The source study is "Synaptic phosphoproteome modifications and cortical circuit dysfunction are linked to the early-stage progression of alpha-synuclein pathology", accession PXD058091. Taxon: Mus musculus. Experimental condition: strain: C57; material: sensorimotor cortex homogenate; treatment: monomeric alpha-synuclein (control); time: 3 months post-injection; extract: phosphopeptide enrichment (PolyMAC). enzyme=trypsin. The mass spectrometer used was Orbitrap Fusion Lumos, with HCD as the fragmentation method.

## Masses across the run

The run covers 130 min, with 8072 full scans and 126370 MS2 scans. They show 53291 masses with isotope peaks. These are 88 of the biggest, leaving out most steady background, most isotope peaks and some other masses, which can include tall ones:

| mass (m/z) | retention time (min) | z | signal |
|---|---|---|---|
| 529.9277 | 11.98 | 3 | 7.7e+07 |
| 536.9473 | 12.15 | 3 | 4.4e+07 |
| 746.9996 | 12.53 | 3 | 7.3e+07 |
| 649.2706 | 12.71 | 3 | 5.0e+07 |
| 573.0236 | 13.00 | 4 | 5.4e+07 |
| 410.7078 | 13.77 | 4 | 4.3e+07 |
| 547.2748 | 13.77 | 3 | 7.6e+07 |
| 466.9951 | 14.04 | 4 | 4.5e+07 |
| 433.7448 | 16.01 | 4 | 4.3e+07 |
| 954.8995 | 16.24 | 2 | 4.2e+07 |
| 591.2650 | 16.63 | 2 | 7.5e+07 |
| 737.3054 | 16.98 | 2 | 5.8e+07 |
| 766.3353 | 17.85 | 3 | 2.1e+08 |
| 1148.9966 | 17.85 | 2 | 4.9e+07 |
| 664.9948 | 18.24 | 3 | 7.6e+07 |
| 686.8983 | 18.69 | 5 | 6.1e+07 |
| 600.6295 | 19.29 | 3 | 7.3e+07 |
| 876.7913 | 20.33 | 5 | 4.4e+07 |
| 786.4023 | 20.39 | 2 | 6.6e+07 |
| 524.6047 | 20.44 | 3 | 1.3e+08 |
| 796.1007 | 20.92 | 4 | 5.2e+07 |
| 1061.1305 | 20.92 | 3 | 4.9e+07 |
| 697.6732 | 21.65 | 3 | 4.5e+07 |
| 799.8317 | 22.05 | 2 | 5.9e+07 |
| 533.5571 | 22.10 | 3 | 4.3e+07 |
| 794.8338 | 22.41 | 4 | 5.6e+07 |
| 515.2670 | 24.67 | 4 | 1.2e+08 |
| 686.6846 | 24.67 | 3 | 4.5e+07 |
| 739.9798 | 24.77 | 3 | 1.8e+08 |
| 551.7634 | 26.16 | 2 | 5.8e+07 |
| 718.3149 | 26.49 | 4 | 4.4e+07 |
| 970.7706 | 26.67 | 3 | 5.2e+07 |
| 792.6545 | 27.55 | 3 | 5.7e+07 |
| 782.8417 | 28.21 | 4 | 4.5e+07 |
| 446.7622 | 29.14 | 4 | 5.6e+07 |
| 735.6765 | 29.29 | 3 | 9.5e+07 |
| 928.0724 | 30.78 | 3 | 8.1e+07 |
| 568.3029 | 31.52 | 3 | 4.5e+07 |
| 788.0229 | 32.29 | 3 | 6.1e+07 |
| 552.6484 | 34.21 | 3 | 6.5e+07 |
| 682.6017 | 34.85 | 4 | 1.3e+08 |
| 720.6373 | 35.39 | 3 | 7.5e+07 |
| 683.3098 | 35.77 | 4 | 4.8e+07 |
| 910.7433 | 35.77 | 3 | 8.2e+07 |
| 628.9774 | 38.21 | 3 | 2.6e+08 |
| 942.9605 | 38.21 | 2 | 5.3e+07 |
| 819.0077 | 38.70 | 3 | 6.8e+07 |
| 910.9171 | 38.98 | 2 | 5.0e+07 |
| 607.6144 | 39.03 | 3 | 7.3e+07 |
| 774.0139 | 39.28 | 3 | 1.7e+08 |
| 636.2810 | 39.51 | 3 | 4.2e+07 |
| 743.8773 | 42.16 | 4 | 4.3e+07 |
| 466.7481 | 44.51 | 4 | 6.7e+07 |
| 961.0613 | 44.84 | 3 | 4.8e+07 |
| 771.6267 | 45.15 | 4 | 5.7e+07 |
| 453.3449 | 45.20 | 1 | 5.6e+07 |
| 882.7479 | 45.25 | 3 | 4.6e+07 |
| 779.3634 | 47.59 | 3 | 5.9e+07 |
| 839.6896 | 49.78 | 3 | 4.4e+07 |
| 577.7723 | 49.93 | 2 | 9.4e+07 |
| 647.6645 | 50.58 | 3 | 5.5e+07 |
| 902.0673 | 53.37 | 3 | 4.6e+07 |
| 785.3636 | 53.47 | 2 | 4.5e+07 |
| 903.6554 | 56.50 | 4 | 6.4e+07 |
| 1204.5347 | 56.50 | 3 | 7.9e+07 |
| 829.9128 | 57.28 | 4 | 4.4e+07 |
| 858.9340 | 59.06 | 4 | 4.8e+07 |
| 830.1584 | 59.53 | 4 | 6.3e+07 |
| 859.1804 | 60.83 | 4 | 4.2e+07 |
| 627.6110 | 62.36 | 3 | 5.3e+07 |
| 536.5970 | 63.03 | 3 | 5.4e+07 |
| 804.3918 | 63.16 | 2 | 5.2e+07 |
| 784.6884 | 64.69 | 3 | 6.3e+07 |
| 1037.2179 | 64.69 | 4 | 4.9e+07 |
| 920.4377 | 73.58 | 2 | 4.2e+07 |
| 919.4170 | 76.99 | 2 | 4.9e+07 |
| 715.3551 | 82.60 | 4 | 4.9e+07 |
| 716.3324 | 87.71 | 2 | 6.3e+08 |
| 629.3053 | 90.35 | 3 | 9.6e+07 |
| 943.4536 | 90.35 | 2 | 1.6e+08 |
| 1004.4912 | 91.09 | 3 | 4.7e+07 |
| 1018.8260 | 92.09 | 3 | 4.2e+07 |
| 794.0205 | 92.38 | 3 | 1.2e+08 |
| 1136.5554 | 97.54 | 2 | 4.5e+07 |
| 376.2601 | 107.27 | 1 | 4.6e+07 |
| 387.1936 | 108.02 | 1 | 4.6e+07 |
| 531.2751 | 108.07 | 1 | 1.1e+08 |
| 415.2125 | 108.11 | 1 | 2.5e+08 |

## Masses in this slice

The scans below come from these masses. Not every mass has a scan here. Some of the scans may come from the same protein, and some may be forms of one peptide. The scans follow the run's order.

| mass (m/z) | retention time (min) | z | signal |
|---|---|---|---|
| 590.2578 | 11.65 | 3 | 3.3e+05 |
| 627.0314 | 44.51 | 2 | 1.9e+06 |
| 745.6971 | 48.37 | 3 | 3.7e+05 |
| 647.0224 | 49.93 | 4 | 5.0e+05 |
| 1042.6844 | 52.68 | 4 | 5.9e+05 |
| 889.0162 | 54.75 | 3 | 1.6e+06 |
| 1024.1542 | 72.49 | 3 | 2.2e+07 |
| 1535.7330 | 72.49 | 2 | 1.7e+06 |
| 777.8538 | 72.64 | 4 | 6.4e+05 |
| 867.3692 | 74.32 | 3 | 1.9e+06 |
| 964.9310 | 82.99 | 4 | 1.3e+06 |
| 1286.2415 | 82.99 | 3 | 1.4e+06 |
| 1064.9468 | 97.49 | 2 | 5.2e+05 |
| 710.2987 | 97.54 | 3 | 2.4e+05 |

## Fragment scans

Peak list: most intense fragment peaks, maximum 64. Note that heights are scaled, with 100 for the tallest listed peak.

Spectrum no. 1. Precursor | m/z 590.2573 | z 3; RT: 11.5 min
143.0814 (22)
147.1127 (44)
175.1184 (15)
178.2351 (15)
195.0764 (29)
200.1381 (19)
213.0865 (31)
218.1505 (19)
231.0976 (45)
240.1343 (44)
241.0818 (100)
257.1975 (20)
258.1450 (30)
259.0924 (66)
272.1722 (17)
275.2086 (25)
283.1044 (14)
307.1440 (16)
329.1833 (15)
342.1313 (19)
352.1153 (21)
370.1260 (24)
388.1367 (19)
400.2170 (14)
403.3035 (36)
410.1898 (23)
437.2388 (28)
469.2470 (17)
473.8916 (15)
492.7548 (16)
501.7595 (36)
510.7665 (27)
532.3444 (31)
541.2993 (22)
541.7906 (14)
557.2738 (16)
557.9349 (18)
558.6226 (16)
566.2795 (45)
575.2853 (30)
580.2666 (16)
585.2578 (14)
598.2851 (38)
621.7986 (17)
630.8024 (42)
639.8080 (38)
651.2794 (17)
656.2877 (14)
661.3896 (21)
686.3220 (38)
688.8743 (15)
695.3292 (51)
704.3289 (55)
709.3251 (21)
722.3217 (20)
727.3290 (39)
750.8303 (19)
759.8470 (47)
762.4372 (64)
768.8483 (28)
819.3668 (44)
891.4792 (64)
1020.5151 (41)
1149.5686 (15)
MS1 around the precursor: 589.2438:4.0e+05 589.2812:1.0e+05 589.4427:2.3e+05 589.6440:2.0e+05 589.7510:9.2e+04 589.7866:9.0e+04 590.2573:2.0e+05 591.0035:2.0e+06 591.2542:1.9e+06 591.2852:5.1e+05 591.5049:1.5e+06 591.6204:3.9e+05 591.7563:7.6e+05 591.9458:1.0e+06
Plausible peptides:
1. SGSS[Phospho]PPKQTPAESQC[Carbamidomethyl]K - 40%
2. SGSSPPKQT[Phospho]PAESQC[Carbamidomethyl]K - 20%
3. S[Phospho]GSSPPKQTPAESQC[Carbamidomethyl]K - 15%
4. SGS[Phospho]SPPKQTPAESQC[Carbamidomethyl]K - 10%
Too few site-determining ions to place the modification firmly.
Source protein: Ankyrin repeat domain 50 (Ankrd50, F7BE84)
Labelled peaks (best match): y1 (147.11) | y2 (307.14) | y7^2 (410.19) | b11-98^2 (510.77) | b12-98^2 (575.29) | y10-17^2 (580.27) | y5 (651.28) | y6 (722.32) | y7 (819.37) | b11-98 (1020.52) | b12-98 (1149.57)

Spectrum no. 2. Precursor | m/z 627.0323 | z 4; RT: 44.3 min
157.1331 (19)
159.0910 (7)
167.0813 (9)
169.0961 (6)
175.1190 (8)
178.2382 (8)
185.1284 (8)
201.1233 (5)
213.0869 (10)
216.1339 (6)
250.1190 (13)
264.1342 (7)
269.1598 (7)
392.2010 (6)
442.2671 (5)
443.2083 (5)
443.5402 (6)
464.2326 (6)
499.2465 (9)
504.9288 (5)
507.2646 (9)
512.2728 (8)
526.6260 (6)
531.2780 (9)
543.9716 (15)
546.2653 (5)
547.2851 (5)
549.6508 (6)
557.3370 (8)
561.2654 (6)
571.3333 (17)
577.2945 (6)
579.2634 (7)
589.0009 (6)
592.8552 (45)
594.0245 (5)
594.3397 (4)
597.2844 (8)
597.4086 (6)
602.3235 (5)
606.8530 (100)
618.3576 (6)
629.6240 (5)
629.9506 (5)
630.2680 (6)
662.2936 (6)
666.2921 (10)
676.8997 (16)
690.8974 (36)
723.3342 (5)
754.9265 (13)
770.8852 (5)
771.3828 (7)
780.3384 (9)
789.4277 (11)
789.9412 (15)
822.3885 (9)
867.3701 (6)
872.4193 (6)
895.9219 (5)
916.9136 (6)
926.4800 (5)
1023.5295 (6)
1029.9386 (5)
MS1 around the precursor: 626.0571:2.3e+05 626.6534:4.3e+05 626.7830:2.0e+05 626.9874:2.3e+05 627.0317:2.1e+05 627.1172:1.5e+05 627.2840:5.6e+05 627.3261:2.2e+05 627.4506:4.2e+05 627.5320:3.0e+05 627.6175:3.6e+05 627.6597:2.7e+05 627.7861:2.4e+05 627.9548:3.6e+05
Plausible peptides:
1. KIAELEEERSQGS[Phospho]TSNSDWMK - 40%
2. KIAELEEERS[Phospho]QGSTSNSDWMK - 40%
3. KIAELEEERSQGST[Phospho]SNSDWMK - 10%
Too few site-determining ions to place the modification firmly.
Source protein: Microtubule-associated protein 1B (Map1b, P14873)
Labelled peaks (best match): immonium W (159.09) | b4 (442.27) | y3 (464.23) | y4 (579.26) | y5 (666.29) | b14-98^2 (770.89) | b14-98^2 13C (771.38) | y6 (780.34) | y7 (867.37)

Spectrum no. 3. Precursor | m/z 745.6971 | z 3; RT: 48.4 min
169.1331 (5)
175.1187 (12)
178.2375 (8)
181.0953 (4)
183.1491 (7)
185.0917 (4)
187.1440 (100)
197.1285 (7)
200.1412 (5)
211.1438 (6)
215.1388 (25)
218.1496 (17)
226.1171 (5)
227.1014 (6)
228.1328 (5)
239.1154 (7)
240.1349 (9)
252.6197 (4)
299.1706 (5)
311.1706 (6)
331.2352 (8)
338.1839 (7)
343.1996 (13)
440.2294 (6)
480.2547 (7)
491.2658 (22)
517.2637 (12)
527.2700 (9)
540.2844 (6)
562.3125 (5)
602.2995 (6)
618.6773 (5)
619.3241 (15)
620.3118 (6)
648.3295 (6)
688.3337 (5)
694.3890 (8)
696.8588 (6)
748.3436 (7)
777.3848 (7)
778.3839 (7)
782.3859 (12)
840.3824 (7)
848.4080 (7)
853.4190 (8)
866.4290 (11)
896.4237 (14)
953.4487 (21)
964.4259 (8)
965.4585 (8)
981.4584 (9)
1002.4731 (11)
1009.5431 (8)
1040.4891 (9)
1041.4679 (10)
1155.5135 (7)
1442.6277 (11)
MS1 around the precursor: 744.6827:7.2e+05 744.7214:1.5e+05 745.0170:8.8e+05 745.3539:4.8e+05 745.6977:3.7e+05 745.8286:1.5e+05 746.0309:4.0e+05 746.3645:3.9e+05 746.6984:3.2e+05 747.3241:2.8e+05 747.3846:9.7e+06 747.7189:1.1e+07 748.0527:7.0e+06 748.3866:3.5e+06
Plausible peptides:
1. TLQITHVSEADSGNYQC[Carbamidomethyl]IAK - 99%
Source protein: Neuronal cell adhesion molecule (Nrcam, Q810U4)
Labelled peaks: a2 (187.14) | b2-18 (197.13) | y2-18 (200.14) | b2 (215.14) | y2 (218.15) | int. TH (239.12) | y3 (331.24) | int. THV (338.18) | b3 (343.20) | int. QITH (480.25) | y4 (491.27) | y5-17 (602.30) | y5 (619.32) | b6 (694.39) | y6 (782.39) | y7 (896.42) | y8 (953.45) | y18-17^2 (1002.47) | b9 (1009.54) | y9 (1040.49) | y10 (1155.51) | y13 (1442.63)

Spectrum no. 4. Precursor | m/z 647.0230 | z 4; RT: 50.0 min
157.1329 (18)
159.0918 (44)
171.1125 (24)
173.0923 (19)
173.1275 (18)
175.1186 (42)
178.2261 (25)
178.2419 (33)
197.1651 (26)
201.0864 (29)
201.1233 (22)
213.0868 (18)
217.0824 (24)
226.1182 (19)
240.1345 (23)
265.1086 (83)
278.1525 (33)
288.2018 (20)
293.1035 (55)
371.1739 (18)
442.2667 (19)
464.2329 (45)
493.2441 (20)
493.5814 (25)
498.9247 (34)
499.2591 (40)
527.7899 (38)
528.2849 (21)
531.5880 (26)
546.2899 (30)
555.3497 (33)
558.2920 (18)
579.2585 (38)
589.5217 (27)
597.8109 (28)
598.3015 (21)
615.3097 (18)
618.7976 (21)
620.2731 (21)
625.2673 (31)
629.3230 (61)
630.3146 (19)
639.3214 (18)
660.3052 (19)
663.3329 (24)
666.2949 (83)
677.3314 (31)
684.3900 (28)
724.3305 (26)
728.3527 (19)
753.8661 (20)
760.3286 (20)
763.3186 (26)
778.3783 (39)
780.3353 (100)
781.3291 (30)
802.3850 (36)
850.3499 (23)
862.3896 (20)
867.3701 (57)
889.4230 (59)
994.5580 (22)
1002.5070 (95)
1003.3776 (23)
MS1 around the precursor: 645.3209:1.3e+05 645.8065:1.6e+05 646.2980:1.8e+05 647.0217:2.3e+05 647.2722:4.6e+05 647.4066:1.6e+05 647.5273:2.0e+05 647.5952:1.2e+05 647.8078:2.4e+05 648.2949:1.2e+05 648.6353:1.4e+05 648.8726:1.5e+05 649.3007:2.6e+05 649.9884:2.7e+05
Plausible peptides:
1. KIAELEEERS[Phospho]QGS[Phospho]TSNSDWMK - 75%
2. KIAELEEERSQGS[Phospho]T[Phospho]SNSDWMK - 10%
3. KIAELEEERS[Phospho]QGST[Phospho]SNSDWMK - 10%
Too few site-determining ions to place the modification firmly.
Source protein: Microtubule-associated protein 1B (Map1b, P14873)
Labelled peaks (best match): immonium W (159.09) | y2 (278.15) | b4 (442.27) | y3 (464.23) | b5 (555.35) | y4 (579.26) | y5 (666.29) | b6 (684.39) | y6-17 (763.32) | y6 (780.34) | y7-17 (850.35) | y7 (867.37)

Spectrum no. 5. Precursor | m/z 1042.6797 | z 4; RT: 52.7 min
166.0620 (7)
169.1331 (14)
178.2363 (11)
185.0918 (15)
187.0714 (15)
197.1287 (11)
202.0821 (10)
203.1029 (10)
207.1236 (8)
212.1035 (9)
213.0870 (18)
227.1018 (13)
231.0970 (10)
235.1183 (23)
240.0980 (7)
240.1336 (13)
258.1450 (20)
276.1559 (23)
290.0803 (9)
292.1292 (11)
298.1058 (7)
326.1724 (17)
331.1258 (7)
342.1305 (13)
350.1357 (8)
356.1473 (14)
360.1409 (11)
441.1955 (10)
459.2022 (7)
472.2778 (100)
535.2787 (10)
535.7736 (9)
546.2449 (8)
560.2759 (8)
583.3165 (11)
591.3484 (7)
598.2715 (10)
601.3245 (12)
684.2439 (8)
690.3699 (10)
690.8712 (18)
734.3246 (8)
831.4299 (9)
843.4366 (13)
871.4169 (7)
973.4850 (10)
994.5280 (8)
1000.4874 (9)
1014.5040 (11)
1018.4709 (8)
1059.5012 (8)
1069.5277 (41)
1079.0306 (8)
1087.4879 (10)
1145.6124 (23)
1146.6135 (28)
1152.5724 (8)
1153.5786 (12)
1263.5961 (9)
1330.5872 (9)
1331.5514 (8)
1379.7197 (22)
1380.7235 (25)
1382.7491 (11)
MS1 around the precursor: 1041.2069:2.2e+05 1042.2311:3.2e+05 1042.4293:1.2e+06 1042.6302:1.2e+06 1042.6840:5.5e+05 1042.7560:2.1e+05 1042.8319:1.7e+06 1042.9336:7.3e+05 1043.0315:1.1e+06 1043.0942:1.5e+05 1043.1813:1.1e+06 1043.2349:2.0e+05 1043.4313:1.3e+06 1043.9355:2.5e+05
Plausible peptides:
1. ETEVSKGSAES[Phospho]PDEGITTTEGEGEC[Carbamidomethyl]EQT[Phospho]PEELEPVEK - 55%
2. ETEVSKGSAES[Phospho]PDEGIT[Phospho]TTEGEGEC[Carbamidomethyl]EQTPEELEPVEK - 5%
3. ETEVSKGSAES[Phospho]PDEGITT[Phospho]TEGEGEC[Carbamidomethyl]EQTPEELEPVEK - 5%
4. ETEVSKGSAES[Phospho]PDEGITTT[Phospho]EGEGEC[Carbamidomethyl]EQTPEELEPVEK - 5%
5. something else - 30%
Too few site-determining ions to place the modification firmly.
Source protein: Microtubule-associated protein 1B (Map1b, P14873), if the peptide is right
Labelled peaks (best match): int. PV-28 (169.13) | int. EG (187.07) | int. PV (197.13) | a2 (203.10) | b2-18 (213.09) | int. PE (227.10) | b2 (231.10) | y2-18 (258.15) | y2 (276.16) | int. EC[Carbamidomethyl] (290.08) | int. EPV (326.17) | b3-18 (342.13) | int. PEE (356.15) | b3 (360.14) | b4-18 (441.20) | b4 (459.20) | y4 (472.28) | y9^2 (535.28) | b5 (546.24) | y5-18 (583.32) | int. PEELE (598.27) | y5 (601.32) | y7 (843.44) | b9-18 (871.42) | b10 (1018.47) | y9 (1069.53) | b11-98 (1087.49) | y10-98 (1152.57)

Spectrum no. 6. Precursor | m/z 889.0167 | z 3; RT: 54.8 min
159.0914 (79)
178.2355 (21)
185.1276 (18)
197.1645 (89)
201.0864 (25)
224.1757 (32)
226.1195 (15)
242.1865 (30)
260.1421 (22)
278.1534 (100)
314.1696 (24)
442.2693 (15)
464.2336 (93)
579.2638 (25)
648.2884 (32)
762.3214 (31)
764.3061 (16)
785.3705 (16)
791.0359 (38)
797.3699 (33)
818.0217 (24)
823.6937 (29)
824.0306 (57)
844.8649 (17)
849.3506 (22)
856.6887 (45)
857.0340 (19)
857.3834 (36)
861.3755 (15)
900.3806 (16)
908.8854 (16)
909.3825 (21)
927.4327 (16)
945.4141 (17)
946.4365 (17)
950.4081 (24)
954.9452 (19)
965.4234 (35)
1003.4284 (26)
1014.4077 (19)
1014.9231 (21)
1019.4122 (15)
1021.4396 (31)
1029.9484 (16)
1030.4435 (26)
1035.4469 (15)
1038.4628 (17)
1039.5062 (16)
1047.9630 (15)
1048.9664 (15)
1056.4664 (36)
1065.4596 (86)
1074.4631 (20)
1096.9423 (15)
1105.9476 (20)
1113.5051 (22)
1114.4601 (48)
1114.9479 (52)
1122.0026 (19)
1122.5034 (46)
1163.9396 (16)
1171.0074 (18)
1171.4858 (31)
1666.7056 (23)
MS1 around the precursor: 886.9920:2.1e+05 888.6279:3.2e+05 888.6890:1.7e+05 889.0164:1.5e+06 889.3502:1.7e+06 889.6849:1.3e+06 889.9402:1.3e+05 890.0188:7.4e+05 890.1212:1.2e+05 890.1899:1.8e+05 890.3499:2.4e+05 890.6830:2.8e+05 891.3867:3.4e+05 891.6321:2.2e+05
Plausible peptides:
1. KIAELEEERS[Phospho]QGS[Phospho]TSNS[Phospho]DWMK - 75%
2. KIAELEEERSQGS[Phospho]T[Phospho]SNS[Phospho]DWMK - 5%
3. something else - 20%
Too few site-determining ions to place the modification firmly.
Source protein: Microtubule-associated protein 1B (Map1b, P14873), if the peptide is right
Labelled peaks (best match): immonium W (159.09) | b2-18 (224.18) | b2 (242.19) | y2-18 (260.14) | y2 (278.15) | int. IAE (314.17) | b4 (442.27) | y3 (464.23) | y4 (579.26) | y5-98 (648.29) | y6-98 (762.32) | y7-98 (849.35) | y8-98 (950.41)

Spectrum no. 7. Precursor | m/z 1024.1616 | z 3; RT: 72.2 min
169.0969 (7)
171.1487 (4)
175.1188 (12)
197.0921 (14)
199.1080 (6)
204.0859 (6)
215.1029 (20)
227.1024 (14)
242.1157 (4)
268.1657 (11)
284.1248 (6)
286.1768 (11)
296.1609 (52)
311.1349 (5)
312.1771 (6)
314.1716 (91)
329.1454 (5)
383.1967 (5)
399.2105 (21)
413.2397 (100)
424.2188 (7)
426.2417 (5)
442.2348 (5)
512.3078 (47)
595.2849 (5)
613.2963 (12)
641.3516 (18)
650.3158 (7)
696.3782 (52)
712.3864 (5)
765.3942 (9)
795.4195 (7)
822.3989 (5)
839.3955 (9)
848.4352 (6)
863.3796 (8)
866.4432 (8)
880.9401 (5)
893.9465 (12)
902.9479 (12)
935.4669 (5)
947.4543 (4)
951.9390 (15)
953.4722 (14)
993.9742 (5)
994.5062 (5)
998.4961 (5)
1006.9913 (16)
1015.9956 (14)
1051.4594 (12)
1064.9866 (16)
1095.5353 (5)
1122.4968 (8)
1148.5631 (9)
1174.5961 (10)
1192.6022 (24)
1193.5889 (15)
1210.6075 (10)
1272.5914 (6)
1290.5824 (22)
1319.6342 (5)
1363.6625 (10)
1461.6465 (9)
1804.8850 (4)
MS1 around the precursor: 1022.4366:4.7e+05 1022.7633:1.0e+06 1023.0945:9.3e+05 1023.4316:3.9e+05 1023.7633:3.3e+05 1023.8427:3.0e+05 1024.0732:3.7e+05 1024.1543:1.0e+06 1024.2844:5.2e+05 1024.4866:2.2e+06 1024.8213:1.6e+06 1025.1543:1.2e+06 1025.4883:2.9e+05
Plausible peptides:
1. [Acetyl]-ATVVVEATEPEPSGSIGNPAASTS[Phospho]PSLSHR - 90%
Source protein: Microtubule-associated protein 1B (Map1b, P14873)
Labelled peaks: int. PA (169.10) | y1 (175.12) | b2-18 (197.09) | int. EP-28 (199.11) | b2 (215.10) | int. EP (227.10) | int. PSG (242.12) | a3 (286.18) | b3-18 (296.16) | y2 (312.18) | b3 (314.17) | int. PSGS (329.15) | y3 (399.21) | b4 (413.24) | b5 (512.31) | b6 (641.35) | y6 (696.38) | b7 (712.39) | y7-98 (765.39) | b8-18 (795.42) | y7 (863.38) | y8-98 (866.44) | y19-98^2 (902.95) | y19^2 (951.94) | y9-98 (953.47) | y21-98^2 (1016.00) | y9 (1051.46) | y21^2 (1064.99) | y10 (1122.50) | y12-98 (1192.60) | y12 (1290.58) | y14-98 (1363.66) | y14 (1461.65) | y19-98 (1804.89)

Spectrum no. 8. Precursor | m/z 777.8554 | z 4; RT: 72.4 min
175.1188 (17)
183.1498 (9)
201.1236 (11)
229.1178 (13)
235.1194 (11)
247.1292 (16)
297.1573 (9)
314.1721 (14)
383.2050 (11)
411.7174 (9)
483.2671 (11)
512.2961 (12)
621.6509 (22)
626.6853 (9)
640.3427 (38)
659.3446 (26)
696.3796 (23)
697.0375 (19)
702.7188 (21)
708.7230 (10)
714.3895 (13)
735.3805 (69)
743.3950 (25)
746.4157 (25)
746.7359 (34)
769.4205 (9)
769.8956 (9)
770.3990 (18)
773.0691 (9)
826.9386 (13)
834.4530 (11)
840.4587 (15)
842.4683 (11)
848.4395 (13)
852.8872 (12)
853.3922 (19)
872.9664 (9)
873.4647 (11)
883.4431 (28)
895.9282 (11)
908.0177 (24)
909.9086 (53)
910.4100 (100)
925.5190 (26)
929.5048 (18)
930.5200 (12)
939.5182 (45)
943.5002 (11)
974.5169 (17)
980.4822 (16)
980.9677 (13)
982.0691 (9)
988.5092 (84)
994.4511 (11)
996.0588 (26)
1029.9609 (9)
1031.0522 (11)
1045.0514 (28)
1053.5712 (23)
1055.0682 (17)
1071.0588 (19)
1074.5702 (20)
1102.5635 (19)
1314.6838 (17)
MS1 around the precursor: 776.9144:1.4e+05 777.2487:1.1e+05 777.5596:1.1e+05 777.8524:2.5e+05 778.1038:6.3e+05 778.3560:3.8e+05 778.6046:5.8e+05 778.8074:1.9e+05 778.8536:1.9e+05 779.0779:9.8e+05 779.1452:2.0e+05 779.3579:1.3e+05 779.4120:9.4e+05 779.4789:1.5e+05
Plausible peptides:
1. ATVVVEATEPEPSGS[Phospho]IGNPAASTS[Phospho]PSLSHR - 15%
2. ATVVVEATEPEPS[Phospho]GSIGNPAASTS[Phospho]PSLSHR - 10%
3. AT[Phospho]VVVEATEPEPSGSIGNPAASTS[Phospho]PSLSHR - 10%
4. ATVVVEATEPEPSGSIGNPAAS[Phospho]TS[Phospho]PSLSHR - 5%
5. something else - 60%
Too few site-determining ions to place the modification firmly.
Source protein: Microtubule-associated protein 1B (Map1b, P14873), if the peptide is right
Labelled peaks (best match): y1 (175.12) | y7-98^2 (383.21) | y4 (512.30) | y6 (696.38)

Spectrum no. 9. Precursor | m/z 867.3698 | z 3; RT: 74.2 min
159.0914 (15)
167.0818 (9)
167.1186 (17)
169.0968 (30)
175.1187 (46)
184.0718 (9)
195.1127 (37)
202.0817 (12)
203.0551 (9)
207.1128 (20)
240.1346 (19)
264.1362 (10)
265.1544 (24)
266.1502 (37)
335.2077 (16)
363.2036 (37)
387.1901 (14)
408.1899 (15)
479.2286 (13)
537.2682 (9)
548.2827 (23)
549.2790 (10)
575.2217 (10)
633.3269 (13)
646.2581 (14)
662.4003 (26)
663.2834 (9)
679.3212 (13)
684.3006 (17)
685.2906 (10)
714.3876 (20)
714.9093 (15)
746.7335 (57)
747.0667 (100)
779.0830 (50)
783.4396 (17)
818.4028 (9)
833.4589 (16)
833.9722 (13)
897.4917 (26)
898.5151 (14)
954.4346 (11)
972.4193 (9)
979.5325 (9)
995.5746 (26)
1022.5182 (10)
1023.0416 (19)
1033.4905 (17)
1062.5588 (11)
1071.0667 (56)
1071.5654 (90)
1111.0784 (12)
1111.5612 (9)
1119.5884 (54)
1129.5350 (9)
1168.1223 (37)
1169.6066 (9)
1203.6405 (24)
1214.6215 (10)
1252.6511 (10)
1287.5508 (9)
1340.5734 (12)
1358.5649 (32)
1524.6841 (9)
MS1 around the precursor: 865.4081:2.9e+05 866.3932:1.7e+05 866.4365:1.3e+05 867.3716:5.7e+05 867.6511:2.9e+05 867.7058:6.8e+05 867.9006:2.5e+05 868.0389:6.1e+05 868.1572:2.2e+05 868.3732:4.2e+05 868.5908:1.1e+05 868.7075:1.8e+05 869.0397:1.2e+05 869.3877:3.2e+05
Plausible peptides:
1. EKEPAEGNESSEAPS[Phospho]PVNAMNSFV - 50%
2. EKEPAEGNESSEAPSPVNAMNS[Phospho]FV - 5%
3. something else - 45%
Too few site-determining ions to place the modification firmly.
Source protein: Neuronal cell adhesion molecule (Nrcam, Q810U4), if the peptide is right
Labelled peaks (best match): b2-18 (240.13) | y2 (265.15) | b3 (387.19) | b5-18 (537.27) | b12 (1287.55) | b13-18 (1340.57) | b13 (1358.56)

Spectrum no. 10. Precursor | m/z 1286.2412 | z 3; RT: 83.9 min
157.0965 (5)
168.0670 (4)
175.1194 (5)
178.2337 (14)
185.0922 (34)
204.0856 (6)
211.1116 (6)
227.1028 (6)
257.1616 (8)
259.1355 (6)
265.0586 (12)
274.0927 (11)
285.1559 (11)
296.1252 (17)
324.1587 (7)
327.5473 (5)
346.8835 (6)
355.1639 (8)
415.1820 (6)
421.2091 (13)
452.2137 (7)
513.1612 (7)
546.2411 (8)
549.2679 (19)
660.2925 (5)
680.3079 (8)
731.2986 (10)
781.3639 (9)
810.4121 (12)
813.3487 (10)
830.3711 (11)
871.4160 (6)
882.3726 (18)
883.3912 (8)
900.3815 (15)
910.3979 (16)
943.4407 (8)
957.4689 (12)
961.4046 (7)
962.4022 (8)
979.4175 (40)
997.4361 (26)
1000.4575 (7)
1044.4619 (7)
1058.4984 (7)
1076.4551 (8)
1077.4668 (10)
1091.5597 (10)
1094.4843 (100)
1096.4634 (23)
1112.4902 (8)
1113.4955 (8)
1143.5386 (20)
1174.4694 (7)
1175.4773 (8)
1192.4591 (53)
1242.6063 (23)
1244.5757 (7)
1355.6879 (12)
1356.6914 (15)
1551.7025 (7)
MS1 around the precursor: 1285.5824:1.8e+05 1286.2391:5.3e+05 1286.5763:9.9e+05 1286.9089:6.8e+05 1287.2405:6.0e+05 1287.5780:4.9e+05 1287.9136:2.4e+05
Plausible peptides:
1. VGGAKPAGGDFGEVLNSTANATSTMTTEPPPEQMTES[Phospho]P - 90%
Source protein: Tumor protein D52 (Tpd52, Q62393)
Labelled peaks: b2 (157.10) | y2-98 (185.09) | int. EP (227.10) | a4 (257.16) | y2-18 (265.06) | b4 (285.16) | y4-98 (415.18) | int. EPPP (421.21) | int. PPEQ (452.21) | y4 (513.16) | int. PPPEQ (549.27) | int. PPPEQM (680.31) | b10 (810.41) | y8-98 (900.38) | b11 (957.47) | y9-98 (997.44) | y10-98 (1094.48) | b13 (1143.54) | y10-18 (1174.47) | y10-18 13C (1175.48) | y10 (1192.46) | b14 (1242.61) | b15 (1355.69) | b15 13C (1356.69)

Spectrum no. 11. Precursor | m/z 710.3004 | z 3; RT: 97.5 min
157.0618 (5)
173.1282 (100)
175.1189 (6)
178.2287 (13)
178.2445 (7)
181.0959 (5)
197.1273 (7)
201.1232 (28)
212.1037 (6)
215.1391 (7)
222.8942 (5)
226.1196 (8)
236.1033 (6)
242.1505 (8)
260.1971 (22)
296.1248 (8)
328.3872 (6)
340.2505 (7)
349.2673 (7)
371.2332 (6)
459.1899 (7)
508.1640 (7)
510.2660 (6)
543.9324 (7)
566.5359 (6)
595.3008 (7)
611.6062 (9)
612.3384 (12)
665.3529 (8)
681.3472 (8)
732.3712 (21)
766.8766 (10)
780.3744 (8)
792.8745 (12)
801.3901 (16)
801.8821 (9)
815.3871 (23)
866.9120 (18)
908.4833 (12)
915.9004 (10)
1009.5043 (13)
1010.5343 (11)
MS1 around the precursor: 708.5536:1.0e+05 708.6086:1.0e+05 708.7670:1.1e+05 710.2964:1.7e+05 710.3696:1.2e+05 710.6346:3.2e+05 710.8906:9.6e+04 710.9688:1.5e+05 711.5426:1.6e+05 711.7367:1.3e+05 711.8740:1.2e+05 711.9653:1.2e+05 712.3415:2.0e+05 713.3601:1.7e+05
Plausible peptides:
1. SLMS[Phospho]S[Phospho]PEDLTKDFEELK - 98%
Source protein: Microtubule-associated protein 1B (Map1b, P14873)
Labelled peaks: a2 (173.13) | int. LT-18 (197.13) | b2 (201.12) | int. LT (215.14) | y2 (260.20) | y3-18 (371.23) | y5 (665.35) | y12^2 (732.37) | y13-98^2 (766.88) | y6 (780.37) | y7 (908.48) | y15-98^2 (915.90) | y8 (1009.50)

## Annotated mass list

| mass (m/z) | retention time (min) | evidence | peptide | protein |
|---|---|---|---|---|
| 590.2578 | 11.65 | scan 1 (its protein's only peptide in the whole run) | SGSS[Phospho]PPKQTPAESQC[Carbamidomethyl]K (site uncertain) | Ankrd50 (rests on one peptide) |
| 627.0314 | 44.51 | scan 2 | KIAELEEERSQGS[Phospho]TSNSDWMK (site uncertain) | Map1b |
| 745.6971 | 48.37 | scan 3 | TLQITHVSEADSGNYQC[Carbamidomethyl]IAK | Nrcam |
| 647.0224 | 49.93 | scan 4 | KIAELEEERS[Phospho]QGS[Phospho]TSNSDWMK (site uncertain) | Map1b |
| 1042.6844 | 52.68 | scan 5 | ETEVSKGSAES[Phospho]PDEGITTTEGEGEC[Carbamidomethyl]EQT[Phospho]PEELEPVEK (uncertain) | Map1b, if the peptide is right |
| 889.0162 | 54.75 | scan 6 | KIAELEEERS[Phospho]QGS[Phospho]TSNS[Phospho]DWMK (uncertain) | Map1b, if the peptide is right |
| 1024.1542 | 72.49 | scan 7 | [Acetyl]-ATVVVEATEPEPSGSIGNPAASTS[Phospho]PSLSHR | Map1b |
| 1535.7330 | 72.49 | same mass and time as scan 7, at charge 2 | [Acetyl]-ATVVVEATEPEPSGSIGNPAASTS[Phospho]PSLSHR | Map1b |
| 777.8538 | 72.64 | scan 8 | ATVVVEATEPEPSGS[Phospho]IGNPAASTS[Phospho]PSLSHR (only a guess) | Map1b, if the peptide is right |
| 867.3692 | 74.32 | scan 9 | EKEPAEGNESSEAPS[Phospho]PVNAMNSFV (uncertain) | Nrcam, if the peptide is right |
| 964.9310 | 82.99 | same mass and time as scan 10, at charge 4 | VGGAKPAGGDFGEVLNSTANATSTMTTEPPPEQMTES[Phospho]P | Tpd52 |
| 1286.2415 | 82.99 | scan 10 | VGGAKPAGGDFGEVLNSTANATSTMTTEPPPEQMTES[Phospho]P | Tpd52 |
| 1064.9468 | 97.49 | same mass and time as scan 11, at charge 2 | SLMS[Phospho]S[Phospho]PEDLTKDFEELK | Map1b |
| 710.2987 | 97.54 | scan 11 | SLMS[Phospho]S[Phospho]PEDLTKDFEELK | Map1b |

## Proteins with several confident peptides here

- Scans 2, 4, 7 and 11: 3 peptides of Microtubule-associated protein 1B (Map1b, P14873). These scans cover residues 2-31, 327-347 and 825-841 of its 2464 residues. Scans 5, 6 and 8 may belong here too.